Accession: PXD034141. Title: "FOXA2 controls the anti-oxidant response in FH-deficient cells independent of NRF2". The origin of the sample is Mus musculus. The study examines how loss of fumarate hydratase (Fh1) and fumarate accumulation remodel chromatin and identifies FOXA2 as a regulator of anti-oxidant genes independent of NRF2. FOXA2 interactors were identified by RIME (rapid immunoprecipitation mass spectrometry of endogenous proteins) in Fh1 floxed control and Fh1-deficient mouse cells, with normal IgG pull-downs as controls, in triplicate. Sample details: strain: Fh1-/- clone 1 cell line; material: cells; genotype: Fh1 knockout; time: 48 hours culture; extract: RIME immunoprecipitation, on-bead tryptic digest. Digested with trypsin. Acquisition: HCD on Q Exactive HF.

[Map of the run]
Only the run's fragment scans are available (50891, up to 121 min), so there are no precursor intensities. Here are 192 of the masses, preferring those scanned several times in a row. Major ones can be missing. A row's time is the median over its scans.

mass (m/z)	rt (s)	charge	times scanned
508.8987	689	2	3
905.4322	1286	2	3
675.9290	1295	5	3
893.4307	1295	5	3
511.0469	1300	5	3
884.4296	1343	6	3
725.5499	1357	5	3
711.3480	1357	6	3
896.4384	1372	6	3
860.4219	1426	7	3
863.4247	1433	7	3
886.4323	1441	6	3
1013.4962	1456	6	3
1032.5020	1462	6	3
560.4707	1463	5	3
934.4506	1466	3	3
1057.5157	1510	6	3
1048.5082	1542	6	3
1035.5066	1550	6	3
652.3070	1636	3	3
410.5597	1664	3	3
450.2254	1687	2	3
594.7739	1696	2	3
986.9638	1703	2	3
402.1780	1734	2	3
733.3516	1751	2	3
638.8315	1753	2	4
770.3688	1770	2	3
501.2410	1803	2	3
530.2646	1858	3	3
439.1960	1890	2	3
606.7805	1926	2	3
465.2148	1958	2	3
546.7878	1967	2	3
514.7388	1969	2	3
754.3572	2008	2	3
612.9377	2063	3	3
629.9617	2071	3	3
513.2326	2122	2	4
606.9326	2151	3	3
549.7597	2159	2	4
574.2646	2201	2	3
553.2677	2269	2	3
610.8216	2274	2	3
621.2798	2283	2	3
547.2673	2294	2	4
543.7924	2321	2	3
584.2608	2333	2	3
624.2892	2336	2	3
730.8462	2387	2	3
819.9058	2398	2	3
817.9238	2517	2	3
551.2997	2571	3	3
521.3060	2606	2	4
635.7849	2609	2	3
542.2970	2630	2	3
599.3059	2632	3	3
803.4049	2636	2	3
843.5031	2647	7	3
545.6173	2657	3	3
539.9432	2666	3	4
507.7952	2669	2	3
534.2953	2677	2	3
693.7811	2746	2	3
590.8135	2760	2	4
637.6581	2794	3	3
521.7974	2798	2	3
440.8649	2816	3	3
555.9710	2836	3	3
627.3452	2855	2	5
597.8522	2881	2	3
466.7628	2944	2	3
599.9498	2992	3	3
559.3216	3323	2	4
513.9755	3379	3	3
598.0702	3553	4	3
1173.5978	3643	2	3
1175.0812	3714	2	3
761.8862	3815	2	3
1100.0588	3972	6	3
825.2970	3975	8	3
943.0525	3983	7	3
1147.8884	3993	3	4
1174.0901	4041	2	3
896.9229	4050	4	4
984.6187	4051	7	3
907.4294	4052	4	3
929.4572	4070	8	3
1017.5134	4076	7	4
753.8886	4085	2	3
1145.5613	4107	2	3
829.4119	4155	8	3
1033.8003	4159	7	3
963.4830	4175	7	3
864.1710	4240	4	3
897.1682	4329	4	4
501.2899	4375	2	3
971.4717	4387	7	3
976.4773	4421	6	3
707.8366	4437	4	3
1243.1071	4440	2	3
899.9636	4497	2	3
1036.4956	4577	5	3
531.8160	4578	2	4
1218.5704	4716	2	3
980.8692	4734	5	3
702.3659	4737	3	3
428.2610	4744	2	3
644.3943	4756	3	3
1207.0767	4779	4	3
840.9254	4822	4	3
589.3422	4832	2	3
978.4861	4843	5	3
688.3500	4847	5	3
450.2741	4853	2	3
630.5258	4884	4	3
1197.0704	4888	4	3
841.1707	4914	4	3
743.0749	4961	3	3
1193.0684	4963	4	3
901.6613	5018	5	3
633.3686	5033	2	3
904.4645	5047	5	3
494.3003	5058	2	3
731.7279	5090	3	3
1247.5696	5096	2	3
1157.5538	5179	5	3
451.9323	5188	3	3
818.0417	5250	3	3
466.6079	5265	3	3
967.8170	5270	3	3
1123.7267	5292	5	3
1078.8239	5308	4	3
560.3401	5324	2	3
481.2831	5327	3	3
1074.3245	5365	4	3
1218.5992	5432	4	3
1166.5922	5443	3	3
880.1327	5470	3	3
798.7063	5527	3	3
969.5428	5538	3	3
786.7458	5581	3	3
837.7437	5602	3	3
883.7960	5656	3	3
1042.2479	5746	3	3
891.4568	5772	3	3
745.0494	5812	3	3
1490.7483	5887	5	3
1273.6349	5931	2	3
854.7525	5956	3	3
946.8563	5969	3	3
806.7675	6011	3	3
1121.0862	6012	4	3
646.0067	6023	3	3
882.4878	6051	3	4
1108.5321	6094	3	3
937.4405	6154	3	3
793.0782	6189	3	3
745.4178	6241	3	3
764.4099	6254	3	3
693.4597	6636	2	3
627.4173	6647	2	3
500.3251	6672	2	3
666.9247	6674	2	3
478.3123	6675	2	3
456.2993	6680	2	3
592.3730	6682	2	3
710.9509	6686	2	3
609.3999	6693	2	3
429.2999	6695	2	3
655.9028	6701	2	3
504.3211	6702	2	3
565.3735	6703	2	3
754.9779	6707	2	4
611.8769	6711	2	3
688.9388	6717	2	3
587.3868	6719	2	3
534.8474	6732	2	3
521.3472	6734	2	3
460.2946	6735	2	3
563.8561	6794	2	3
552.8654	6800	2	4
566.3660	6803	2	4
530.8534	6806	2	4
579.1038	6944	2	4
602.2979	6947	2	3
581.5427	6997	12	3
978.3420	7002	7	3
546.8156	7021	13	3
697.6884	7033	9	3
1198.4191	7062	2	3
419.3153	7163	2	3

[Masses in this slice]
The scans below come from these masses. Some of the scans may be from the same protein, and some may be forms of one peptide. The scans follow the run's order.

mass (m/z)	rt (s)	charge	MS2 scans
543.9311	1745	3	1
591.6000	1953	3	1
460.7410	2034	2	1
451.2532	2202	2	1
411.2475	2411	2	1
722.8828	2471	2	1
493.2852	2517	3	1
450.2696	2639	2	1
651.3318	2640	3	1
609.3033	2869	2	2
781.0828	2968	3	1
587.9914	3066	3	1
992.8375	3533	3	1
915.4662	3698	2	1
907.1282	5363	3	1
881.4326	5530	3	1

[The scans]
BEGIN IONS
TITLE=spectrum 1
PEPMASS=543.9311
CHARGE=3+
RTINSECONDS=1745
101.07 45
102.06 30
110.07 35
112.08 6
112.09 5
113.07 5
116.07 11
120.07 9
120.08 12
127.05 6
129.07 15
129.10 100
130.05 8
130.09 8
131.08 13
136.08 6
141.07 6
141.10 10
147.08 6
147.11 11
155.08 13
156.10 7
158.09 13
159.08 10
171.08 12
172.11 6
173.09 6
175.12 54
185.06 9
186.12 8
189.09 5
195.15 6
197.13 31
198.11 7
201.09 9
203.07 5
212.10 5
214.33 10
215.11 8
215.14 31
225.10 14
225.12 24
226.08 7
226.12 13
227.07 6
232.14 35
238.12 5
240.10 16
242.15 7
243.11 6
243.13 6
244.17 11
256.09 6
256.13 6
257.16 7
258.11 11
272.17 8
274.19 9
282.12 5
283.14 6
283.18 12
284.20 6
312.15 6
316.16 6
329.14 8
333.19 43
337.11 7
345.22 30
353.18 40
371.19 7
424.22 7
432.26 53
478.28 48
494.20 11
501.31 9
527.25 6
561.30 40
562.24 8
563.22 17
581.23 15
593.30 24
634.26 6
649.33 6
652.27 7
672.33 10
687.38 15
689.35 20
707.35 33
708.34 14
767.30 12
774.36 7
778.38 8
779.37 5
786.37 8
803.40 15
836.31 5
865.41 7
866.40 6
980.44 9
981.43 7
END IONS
Leading candidate: ELQAEQQNQEVTGR
Estimated confidence: 99%
Assignments: [(175.12, "y1"), (432.26, "y4"), (101.07, "immonium Q"), (333.19, "y3"), (353.18, "b3-H2O"), (561.30, "y5"), (232.14, "y2"), (215.14, "a2"), (102.06, "a1"), (225.12, "b2-H2O"), (689.35, "y6"), (803.40, "y7"), (158.09, "y1-NH3"), (672.33, "y6-NH3"), (215.11, "y2-NH3"), (786.37, "y7-NH3"), (329.14, "int(QAE)"), (424.22, "b4-H2O"), (371.19, "b3"), (316.16, "y3-NH3"), (243.13, "b2"), (112.09, "immonium R-NH3")]

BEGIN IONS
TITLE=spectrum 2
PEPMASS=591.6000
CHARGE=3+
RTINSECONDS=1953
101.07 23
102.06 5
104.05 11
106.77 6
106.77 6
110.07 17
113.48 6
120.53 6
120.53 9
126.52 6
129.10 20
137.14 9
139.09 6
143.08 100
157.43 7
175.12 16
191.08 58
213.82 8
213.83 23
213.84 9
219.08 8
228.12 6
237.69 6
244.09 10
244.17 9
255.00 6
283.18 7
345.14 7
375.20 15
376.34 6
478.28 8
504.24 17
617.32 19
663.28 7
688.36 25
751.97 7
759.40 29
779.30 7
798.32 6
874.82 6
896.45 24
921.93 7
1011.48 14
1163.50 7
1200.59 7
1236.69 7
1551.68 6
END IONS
Leading candidate: SMQDATQDHAALEAER
Estimated confidence: 99%
Assignments: [(191.08, "a2"), (759.40, "y7"), (688.36, "y6"), (896.45, "y8"), (101.07, "immonium Q"), (617.32, "y5"), (504.24, "y4"), (110.07, "immonium H"), (175.12, "y1"), (375.20, "y3"), (1011.48, "y9"), (104.05, "immonium M"), (219.08, "b2"), (345.14, "int(TQD)"), (102.06, "immonium E")]

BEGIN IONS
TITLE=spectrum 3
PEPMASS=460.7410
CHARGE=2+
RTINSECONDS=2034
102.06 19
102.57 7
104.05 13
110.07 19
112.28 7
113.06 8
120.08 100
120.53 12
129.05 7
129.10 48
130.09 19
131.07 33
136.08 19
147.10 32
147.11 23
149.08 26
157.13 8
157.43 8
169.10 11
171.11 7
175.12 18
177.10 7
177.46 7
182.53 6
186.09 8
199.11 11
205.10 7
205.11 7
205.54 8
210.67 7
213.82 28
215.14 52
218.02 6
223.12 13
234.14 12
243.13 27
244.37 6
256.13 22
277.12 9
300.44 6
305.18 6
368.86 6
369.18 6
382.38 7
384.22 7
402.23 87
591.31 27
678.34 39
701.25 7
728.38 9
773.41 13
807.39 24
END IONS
Leading candidate: IEFEPASK
Estimated confidence: 99%
Assignments: [(120.08, "immonium F"), (402.23, "y4"), (215.14, "a2"), (129.10, "y1-H2O"), (678.34, "y6"), (243.13, "b2"), (807.39, "y7"), (147.11, "y1"), (256.13, "int(PAS)"), (130.09, "y1-NH3"), (102.06, "immonium E"), (234.14, "y2"), (169.10, "int(PA)"), (277.12, "int(EF)"), (384.22, "y4-H2O"), (305.18, "y3")]

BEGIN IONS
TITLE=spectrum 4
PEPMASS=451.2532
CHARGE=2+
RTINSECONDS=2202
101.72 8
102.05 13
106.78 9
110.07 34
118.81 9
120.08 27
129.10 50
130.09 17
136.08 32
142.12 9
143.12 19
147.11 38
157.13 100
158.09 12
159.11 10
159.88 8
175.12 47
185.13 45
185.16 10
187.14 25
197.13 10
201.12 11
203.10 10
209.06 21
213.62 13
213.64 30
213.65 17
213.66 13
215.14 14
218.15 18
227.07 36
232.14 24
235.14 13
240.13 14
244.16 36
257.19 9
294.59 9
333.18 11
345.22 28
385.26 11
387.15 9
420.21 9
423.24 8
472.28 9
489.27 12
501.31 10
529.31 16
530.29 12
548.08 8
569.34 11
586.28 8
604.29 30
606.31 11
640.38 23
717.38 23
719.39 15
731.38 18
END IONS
Leading candidate: ALLN[Deamidated]GVDAK
Estimated confidence: 99%
Assignments: [(157.13, "a2"), (129.10, "y1-H2O"), (185.13, "b2"), (147.11, "y1"), (604.29, "y6"), (717.38, "y7"), (218.15, "y2"), (130.09, "y1-NH3"), (489.27, "y5"), (333.18, "y3"), (201.12, "y2-NH3"), (387.15, "int(N[Deamidated]GVD)"), (586.28, "y6-H2O")]

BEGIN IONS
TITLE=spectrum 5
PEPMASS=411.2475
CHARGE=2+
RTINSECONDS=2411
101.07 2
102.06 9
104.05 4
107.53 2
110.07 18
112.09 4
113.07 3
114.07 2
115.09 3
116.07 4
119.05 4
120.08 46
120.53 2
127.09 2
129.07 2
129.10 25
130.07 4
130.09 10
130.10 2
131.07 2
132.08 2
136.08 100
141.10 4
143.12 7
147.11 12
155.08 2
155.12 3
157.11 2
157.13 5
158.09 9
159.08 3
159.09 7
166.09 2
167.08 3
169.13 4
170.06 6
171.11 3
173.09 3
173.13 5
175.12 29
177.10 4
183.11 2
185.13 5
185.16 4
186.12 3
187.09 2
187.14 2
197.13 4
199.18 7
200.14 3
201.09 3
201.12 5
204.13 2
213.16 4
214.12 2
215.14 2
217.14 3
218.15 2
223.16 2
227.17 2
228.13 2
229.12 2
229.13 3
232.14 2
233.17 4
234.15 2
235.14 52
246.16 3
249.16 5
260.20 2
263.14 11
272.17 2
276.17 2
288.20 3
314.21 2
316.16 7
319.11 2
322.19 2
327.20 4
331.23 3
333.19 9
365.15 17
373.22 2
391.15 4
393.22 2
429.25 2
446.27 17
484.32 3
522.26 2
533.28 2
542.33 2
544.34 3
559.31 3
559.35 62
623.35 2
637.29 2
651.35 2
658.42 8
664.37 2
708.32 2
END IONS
Leading candidate: YVLLSAR
Estimated confidence: 99%
Assignments: [(136.08, "immonium Y"), (559.35, "y5"), (235.14, "a2"), (175.12, "y1"), (446.27, "y4"), (263.14, "b2"), (158.09, "y1-NH3"), (333.19, "y3"), (658.42, "y6"), (199.18, "int(LL-CO)"), (316.16, "y3-NH3"), (173.13, "int(LS-CO)"), (201.12, "int(LS)"), (112.09, "immonium R-NH3"), (213.16, "int(VL)"), (185.16, "int(VL-CO)"), (159.08, "int(SA)"), (229.13, "y2-NH3"), (246.16, "y2"), (227.17, "int(LL)"), (542.33, "y5-NH3"), (183.11, "int(LS-H2O)"), (314.21, "int(LLS)"), (157.11, "y1-H2O"), (429.25, "y4-NH3")]

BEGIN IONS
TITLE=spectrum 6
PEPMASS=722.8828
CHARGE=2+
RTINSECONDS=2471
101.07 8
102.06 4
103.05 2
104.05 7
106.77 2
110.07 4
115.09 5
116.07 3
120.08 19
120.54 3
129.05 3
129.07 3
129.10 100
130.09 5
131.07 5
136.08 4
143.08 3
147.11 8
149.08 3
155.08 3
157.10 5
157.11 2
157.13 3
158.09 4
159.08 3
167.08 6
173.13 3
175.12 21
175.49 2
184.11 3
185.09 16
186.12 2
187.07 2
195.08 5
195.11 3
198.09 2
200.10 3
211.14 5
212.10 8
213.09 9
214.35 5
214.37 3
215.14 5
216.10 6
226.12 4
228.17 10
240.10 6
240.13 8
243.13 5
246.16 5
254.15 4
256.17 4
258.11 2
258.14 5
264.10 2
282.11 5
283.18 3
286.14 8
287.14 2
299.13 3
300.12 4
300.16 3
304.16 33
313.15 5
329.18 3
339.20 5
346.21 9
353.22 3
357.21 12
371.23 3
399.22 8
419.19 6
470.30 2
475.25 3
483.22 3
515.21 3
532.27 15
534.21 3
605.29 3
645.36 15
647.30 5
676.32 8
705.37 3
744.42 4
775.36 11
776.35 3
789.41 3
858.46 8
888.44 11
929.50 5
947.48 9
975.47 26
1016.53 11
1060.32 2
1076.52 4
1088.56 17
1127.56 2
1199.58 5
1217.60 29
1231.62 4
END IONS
Leading candidate: VKELSIQIDDER
Estimated confidence: 99%
Assignments: [(304.16, "y2"), (1217.60, "y10"), (975.47, "y8"), (175.12, "y1"), (1088.56, "y9"), (357.21, "b3"), (775.36, "y6"), (888.44, "y7"), (228.17, "b2"), (101.07, "immonium Q"), (419.19, "y3"), (211.14, "b2-NH3"), (1199.58, "y10-H2O"), (339.20, "b3-H2O"), (647.30, "y5"), (158.09, "y1-NH3"), (102.06, "immonium E"), (353.22, "int(KEL-H2O)"), (371.23, "int(KEL)"), (329.18, "int(SIQ)"), (534.21, "y4"), (287.14, "y2-NH3"), (157.11, "y1-H2O"), (470.30, "b4")]

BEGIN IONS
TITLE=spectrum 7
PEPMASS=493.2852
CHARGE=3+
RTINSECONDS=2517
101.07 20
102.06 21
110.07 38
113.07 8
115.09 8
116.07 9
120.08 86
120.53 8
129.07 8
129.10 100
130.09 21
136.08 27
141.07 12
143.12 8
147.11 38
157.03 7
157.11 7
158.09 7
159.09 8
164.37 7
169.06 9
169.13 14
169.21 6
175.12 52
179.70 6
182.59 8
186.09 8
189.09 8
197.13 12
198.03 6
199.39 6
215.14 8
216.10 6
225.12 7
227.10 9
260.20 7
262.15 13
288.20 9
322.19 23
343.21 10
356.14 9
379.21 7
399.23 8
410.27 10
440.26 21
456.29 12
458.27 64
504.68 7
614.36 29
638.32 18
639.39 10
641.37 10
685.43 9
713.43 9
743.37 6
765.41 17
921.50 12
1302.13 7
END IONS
Leading candidate: KLPAPEEVGVPVSR
Estimated confidence: 99%
Assignments: [(458.27, "y4"), (175.12, "y1"), (614.36, "y6"), (102.06, "immonium E"), (440.26, "y4-H2O"), (765.41, "b7"), (262.15, "y2"), (921.50, "b9"), (197.13, "b4-NH3^2"), (410.27, "b4"), (343.21, "y3-H2O"), (713.43, "y7"), (356.14, "int(PEE)"), (158.09, "y1-NH3"), (157.11, "y1-H2O")]

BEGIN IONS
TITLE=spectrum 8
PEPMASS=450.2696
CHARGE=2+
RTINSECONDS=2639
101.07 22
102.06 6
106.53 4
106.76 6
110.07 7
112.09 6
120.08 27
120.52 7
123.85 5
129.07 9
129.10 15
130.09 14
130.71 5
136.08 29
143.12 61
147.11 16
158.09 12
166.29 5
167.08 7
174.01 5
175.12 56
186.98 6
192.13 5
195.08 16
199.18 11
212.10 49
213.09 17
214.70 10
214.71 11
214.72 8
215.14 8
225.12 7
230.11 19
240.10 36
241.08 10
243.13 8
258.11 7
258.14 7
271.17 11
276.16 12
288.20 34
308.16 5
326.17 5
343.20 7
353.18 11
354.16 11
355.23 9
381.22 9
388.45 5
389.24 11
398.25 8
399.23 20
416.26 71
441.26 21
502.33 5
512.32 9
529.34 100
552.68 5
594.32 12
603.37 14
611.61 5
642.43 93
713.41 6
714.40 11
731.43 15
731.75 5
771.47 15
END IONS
Leading candidate: QELLQLR
Estimated confidence: 99%
Assignments: [(529.34, "y4"), (642.43, "y5"), (416.26, "y3"), (175.12, "y1"), (240.10, "b2-H2O"), (288.20, "y2"), (101.07, "a1"), (441.26, "p-H2O^2"), (399.23, "y3-NH3"), (230.11, "a2"), (771.47, "y6"), (158.09, "y1-NH3"), (594.32, "b5-H2O"), (271.17, "y2-NH3"), (354.16, "b3-NH3"), (353.18, "b3-H2O"), (241.08, "b2-NH3"), (355.23, "int(LLQ)"), (512.32, "y4-NH3"), (398.25, "y3-H2O"), (215.14, "int(EL-CO)"), (243.13, "int(EL)"), (258.11, "b2"), (343.20, "a3"), (225.12, "int(EL-H2O)"), (112.09, "immonium R-NH3"), (102.06, "immonium E")]

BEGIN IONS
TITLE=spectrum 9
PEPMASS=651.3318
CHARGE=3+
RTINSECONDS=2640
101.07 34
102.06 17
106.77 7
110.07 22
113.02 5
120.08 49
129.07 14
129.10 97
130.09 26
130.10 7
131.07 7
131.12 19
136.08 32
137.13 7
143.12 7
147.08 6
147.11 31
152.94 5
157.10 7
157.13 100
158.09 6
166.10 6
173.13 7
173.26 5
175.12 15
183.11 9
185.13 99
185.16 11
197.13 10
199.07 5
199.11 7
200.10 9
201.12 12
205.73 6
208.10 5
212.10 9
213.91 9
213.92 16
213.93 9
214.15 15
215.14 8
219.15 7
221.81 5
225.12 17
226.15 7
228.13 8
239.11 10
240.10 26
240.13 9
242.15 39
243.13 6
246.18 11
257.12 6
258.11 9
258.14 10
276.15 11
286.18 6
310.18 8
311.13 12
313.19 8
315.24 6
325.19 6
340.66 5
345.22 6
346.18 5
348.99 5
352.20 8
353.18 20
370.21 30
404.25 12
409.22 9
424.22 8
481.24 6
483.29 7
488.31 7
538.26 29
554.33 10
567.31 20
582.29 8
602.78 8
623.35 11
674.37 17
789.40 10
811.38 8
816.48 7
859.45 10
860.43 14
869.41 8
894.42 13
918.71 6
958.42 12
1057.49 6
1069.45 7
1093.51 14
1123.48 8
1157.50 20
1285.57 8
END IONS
Leading candidate: LALQQLQAQM[Oxidation]EDYKEK
Estimated confidence: 99%
Assignments: [(157.13, "a2"), (185.13, "b2"), (129.10, "y1-H2O"), (101.07, "immonium Q"), (136.08, "immonium Y"), (147.11, "y1"), (370.21, "int(LQQ)"), (130.09, "y1-NH3"), (1157.50, "y9"), (567.31, "y4"), (102.06, "immonium E"), (1093.51, "y9-CH4SO"), (894.42, "y7-CH4SO"), (958.42, "y7"), (404.25, "y3"), (276.15, "y2"), (258.14, "y2-H2O"), (554.33, "b5"), (811.38, "y6"), (1285.57, "y10"), (313.19, "int(ALQ)"), (1069.45, "y8-NH3"), (483.29, "int(LQQL)")]

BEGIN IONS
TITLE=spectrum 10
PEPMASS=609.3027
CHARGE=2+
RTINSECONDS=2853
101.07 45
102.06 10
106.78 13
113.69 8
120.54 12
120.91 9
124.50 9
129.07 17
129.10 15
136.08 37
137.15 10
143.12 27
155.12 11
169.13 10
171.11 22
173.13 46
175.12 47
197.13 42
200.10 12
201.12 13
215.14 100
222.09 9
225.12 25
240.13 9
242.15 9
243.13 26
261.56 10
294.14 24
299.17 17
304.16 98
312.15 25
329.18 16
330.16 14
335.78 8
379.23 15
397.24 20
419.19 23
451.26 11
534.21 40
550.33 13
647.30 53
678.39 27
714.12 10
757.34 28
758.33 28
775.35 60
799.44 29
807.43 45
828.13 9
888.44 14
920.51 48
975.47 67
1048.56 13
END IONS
Against scan 6, this peptide measures about 227.16 Da lighter. Shared peaks include scan 6's y1, y2, y3, y4, y5, y6, y7 and y8. Shifted by that mass: that scan's b4 to 243.13 (b2 here).
Leading candidate: ELSIQIDDER
Estimated confidence: 99%
Assignments: [(215.14, "a2"), (304.16, "y2"), (975.47, "y8"), (775.35, "y6"), (647.30, "y5"), (175.12, "y1"), (173.13, "int(LS-CO)"), (101.07, "immonium Q"), (534.21, "y4"), (758.33, "y6-NH3"), (757.34, "y6-H2O"), (243.13, "b2"), (225.12, "b2-H2O"), (312.15, "b3-H2O"), (419.19, "y3"), (329.18, "int(SIQ)"), (888.44, "y7"), (330.16, "b3"), (201.12, "int(LS)"), (102.06, "a1"), (242.15, "int(IQ)")]
Apparently also in the isolation window: VAQLEQVYIR (2+), giving b2 171.11, b3 299.17, y3 451.26, y4 550.33, y5 678.39, y6 807.43, y7 920.51

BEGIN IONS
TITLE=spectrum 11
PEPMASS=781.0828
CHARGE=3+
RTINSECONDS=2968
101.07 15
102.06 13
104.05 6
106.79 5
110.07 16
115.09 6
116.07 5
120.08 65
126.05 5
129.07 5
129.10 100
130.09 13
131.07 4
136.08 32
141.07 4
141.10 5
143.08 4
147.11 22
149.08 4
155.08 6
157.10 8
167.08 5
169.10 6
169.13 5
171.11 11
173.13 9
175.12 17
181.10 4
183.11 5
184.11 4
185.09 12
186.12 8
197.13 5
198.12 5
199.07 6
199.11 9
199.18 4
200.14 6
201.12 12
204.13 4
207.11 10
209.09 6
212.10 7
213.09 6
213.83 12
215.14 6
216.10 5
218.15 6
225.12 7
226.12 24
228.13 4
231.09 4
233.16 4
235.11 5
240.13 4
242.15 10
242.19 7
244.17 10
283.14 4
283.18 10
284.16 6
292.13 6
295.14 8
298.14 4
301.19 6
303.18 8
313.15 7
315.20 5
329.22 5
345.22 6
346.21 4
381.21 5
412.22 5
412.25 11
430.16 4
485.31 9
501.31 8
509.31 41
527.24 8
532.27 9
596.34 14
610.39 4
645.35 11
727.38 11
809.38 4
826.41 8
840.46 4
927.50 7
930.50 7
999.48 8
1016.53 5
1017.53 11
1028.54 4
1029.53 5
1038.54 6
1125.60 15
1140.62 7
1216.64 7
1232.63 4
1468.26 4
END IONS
Leading candidate: LKSPALSSTTTEPTSLMSPPPAK
Estimated confidence: 99%
Assignments: [(129.10, "y1-H2O"), (509.31, "y5"), (147.11, "y1"), (1125.60, "y11"), (596.34, "y6"), (130.09, "y1-NH3"), (102.06, "immonium E"), (201.12, "y2-NH3"), (412.25, "y4"), (727.38, "y7"), (242.19, "b2"), (1216.64, "b12"), (927.50, "y9"), (218.15, "y2"), (104.05, "immonium M"), (200.14, "y2-H2O"), (315.20, "y3"), (329.22, "b3"), (1029.53, "y10 isotope"), (412.22, "y8-NH3^2"), (1028.54, "y10"), (610.39, "b6"), (840.46, "y8")]

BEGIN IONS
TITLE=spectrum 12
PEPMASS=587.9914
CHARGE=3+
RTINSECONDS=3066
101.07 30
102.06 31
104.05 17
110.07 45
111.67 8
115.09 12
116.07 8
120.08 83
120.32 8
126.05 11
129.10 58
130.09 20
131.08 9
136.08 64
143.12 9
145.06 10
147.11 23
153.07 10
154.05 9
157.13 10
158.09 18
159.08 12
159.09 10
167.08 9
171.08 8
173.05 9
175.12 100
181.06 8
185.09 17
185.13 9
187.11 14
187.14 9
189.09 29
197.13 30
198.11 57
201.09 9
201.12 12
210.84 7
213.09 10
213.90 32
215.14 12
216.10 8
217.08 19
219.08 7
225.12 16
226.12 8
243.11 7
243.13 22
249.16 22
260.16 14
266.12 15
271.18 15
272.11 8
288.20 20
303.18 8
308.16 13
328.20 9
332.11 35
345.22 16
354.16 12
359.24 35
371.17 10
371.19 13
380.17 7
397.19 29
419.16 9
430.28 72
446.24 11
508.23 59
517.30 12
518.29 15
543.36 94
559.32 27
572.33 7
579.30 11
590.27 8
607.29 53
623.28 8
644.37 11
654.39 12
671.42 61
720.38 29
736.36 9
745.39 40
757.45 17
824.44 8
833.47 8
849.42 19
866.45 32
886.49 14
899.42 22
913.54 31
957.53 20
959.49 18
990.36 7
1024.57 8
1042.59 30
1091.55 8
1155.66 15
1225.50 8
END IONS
Leading candidate: HQNQVLEK[Glutaryl]QLAALR
Estimated confidence: 90%
Assignments: [(175.12, "y1"), (543.36, "y5"), (430.28, "y4"), (671.42, "y6"), (508.23, "b4"), (607.29, "b5"), (110.07, "immonium H"), (359.24, "y3"), (913.54, "y7"), (102.06, "immonium E"), (101.07, "immonium Q"), (1042.59, "y8"), (720.38, "b6"), (288.20, "y2"), (849.42, "b7"), (158.09, "y1-NH3"), (266.12, "b2"), (271.18, "y2-NH3"), (1155.66, "y9"), (654.39, "y6-NH3"), (579.30, "a5"), (371.17, "int(QNQ)"), (1091.55, "b8"), (1024.57, "y8-H2O"), (590.27, "b5-NH3"), (380.17, "b3")]

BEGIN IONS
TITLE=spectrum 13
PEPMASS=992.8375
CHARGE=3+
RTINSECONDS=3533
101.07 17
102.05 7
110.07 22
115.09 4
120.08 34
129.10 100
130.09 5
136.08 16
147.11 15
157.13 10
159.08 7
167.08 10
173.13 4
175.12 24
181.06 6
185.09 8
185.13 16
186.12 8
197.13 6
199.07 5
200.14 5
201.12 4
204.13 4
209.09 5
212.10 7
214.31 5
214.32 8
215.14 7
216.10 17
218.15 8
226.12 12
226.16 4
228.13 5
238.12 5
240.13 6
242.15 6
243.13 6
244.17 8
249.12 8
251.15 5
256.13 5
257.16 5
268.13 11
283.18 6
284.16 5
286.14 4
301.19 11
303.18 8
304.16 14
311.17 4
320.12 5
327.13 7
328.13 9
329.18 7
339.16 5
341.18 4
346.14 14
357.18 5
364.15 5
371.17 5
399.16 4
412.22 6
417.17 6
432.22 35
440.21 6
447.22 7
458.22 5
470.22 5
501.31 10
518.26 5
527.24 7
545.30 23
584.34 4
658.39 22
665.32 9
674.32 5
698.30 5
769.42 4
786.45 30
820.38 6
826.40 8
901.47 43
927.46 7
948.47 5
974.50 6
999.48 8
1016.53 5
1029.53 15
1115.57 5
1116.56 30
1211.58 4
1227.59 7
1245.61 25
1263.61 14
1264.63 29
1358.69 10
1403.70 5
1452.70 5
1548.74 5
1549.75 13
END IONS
Leading candidate: LASSEGFQKPSASLSQLESQN[Deamidated]QLLQER
Estimated confidence: 98%
Assignments: [(901.47, "y7"), (432.22, "y3"), (120.08, "immonium F"), (1116.56, "y9"), (786.45, "y6"), (1264.63, "b24-NH3^2"), (1245.61, "y10"), (175.12, "y1"), (545.30, "y4"), (658.39, "y5"), (101.07, "immonium Q"), (185.13, "b2"), (1029.53, "y8"), (304.16, "y2"), (157.13, "a2"), (1358.69, "y11"), (244.17, "a3"), (329.18, "int(LSQ)"), (1227.59, "y10-H2O"), (527.24, "b6-H2O"), (102.05, "immonium E"), (820.38, "b8"), (357.18, "int(N[Deamidated]QL)"), (458.22, "int(SQLE)"), (256.13, "int(PSA)"), (674.32, "b7-H2O"), (470.22, "b5-H2O"), (238.12, "int(PSA-H2O)"), (1403.70, "b14"), (948.47, "b9"), (311.17, "int(LSQ-H2O)"), (341.18, "b4-H2O"), (769.42, "y6-NH3")]

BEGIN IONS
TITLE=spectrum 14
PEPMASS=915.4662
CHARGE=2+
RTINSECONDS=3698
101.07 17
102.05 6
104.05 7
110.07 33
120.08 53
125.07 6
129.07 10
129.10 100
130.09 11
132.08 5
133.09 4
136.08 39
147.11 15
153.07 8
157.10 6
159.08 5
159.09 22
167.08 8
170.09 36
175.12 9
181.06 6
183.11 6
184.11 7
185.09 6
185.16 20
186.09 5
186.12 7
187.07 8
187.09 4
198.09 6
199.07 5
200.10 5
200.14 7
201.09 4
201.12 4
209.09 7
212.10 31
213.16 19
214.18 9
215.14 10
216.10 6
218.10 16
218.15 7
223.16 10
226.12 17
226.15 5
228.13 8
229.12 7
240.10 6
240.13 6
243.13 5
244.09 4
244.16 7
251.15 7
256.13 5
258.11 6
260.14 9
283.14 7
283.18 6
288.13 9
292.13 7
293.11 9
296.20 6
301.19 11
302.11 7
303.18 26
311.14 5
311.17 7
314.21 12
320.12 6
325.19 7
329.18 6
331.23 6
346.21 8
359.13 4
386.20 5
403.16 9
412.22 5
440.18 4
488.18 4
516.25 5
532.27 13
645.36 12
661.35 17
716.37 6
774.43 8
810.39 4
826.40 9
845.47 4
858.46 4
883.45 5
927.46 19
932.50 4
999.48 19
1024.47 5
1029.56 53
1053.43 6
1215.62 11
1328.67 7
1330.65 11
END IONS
Leading candidate: VLTWDGEPSAISQDAIK
Estimated confidence: 98%
Assignments: [(129.10, "y1-H2O"), (1029.56, "y10"), (159.09, "immonium W"), (185.16, "a2"), (213.16, "b2"), (101.07, "immonium Q"), (661.35, "y6"), (147.11, "y1"), (314.21, "b3"), (1330.65, "y13"), (130.09, "y1-NH3"), (1215.62, "y12"), (403.16, "int(TWD)"), (774.43, "y7"), (311.17, "int(ISQ-H2O)"), (296.20, "b3-H2O"), (331.23, "y3"), (329.18, "int(ISQ)"), (102.05, "immonium E"), (516.25, "int(LTWD)"), (256.13, "int(PSA)"), (932.50, "y9"), (359.13, "int(WDG)"), (845.47, "y8"), (488.18, "int(WDGE)")]

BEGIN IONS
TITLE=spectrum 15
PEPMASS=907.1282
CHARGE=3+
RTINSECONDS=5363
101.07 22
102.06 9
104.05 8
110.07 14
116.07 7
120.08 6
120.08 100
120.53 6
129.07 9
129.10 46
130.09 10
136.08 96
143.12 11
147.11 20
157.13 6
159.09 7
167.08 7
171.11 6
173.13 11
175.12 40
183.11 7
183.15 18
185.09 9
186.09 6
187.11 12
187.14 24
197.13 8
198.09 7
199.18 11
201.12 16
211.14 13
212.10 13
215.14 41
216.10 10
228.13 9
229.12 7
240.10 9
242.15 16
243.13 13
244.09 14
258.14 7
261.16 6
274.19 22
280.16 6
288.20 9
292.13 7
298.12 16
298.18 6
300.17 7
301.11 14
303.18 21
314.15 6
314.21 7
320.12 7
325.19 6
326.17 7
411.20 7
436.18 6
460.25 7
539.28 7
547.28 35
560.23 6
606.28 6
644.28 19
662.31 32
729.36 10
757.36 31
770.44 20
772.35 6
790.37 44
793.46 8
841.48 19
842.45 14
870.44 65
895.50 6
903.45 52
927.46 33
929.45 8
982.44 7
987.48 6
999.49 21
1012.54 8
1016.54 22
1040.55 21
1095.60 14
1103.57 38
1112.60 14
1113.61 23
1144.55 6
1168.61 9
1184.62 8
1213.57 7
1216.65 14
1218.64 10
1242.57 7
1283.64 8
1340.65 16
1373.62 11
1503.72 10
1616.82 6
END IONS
Leading candidate: RN[Ammonia-loss]DFQLIGIQDGYLSLLQDSGEVR
Estimated confidence: 50%
Lower-ranked matches: RNDFQ[Ammonia-loss]LIGIQDGYLSLLQDSGEVR 25%; anything else 25%
The site of the modification is ambiguous.
Assignments, taking the likeliest candidate: [(120.08, "immonium F"), (136.08, "immonium Y"), (870.44, "b7"), (903.45, "y8"), (790.37, "y7"), (175.12, "y1"), (1103.57, "y10"), (547.28, "y5"), (927.46, "b8"), (662.31, "y6"), (757.36, "b6"), (274.19, "y2"), (101.07, "immonium Q"), (1016.54, "y9"), (1040.55, "b9"), (644.28, "b5"), (201.12, "int(LS)"), (242.15, "int(QL)"), (1340.65, "b12"), (842.45, "a7"), (244.09, "int(QD)"), (301.11, "int(QDG)"), (1216.65, "y11"), (173.13, "int(LS-CO)"), (143.12, "int(IG-CO)"), (216.10, "int(QD-CO)"), (729.36, "a6"), (1503.72, "b13"), (102.06, "immonium E"), (1168.61, "b10"), (1283.64, "b11"), (314.21, "int(LSL)"), (183.11, "int(LS-H2O)"), (229.12, "int(EV)"), (460.25, "y4"), (171.11, "int(IG)"), (1616.82, "b14"), (772.35, "y7-H2O")]

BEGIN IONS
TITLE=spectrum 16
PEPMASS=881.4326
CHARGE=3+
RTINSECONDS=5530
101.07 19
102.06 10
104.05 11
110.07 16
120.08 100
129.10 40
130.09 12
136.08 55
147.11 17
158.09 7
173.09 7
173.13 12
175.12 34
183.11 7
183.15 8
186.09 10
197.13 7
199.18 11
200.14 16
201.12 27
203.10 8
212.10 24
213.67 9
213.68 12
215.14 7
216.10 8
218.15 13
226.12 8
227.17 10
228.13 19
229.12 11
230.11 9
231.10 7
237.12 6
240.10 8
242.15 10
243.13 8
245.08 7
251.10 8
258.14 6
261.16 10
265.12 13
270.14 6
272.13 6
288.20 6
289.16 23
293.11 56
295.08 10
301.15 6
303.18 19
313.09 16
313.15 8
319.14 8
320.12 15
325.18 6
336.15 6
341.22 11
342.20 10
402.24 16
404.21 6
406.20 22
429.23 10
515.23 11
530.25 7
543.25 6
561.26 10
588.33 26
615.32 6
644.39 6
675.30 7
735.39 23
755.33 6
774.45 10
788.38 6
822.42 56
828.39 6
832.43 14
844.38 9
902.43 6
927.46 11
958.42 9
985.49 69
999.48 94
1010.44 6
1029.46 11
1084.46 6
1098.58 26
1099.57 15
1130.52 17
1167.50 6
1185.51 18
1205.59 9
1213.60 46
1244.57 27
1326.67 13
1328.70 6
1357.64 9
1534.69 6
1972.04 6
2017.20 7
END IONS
Leading candidate: ATGATQQDANASSLLDIYSFWLNR
Estimated confidence: 99%
Assignments: [(120.08, "immonium F"), (985.49, "y7"), (822.42, "y6"), (136.08, "immonium Y"), (1213.60, "y9"), (175.12, "y1"), (1098.58, "y8"), (588.33, "y4"), (212.10, "b3-H2O"), (289.16, "y2"), (735.39, "y5"), (101.07, "immonium Q"), (1185.51, "b13-H2O"), (402.24, "y3"), (1326.67, "y10"), (1029.46, "b11"), (342.20, "int(LLD)"), (429.23, "int(SLLD)"), (844.38, "b9"), (230.11, "b3"), (958.42, "b10"), (530.25, "b6"), (173.09, "b2"), (158.09, "y1-NH3"), (301.15, "b4"), (272.13, "y2-NH3"), (755.33, "b8-H2O")]

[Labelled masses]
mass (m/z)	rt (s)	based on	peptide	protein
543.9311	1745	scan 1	ELQAEQQNQEVTGR	Cgn
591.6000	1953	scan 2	SMQDATQDHAALEAER	Cgn
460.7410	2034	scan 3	IEFEPASK	Usp36
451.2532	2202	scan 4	ALLN[Deamidated]GVDAK	Usp36
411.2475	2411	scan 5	YVLLSAR	Usp36
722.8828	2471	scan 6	VKELSIQIDDER	Cgn
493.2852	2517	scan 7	KLPAPEEVGVPVSR	Usp36
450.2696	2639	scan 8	QELLQLR	Cgn (or a close relative)
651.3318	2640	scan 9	LALQQLQAQM[Oxidation]EDYKEK	Cgn
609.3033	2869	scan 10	ELSIQIDDER	Cgn
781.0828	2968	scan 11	LKSPALSSTTTEPTSLMSPPPAK	Usp36
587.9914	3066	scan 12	HQNQVLEK[Glutaryl]QLAALR	a variant or close relative of Cgn
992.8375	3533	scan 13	LASSEGFQKPSASLSQLESQN[Deamidated]QLLQER	Cgn
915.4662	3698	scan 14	VLTWDGEPSAISQDAIK	Usp36
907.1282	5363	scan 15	RN[Ammonia-loss]DFQLIGIQDGYLSLLQDSGEVR (only a guess)	Eif5a, if the peptide is right
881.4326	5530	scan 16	ATGATQQDANASSLLDIYSFWLNR	Nolc1

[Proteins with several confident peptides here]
- Scans 1, 2, 6, 8, 9, 10, 12 and 13: 8 peptides of Cingulin (Cgn, P59242) or of its close relatives.
- Scans 3, 4, 5, 7, 11 and 14: 6 peptides of Ubiquitin carboxyl-terminal hydrolase 36 (Usp36, B1AQJ2). These scans cover residues 40-47, 60-66, 477-490, 649-657, 661-683 and 1017-1033 of its 1098 residues.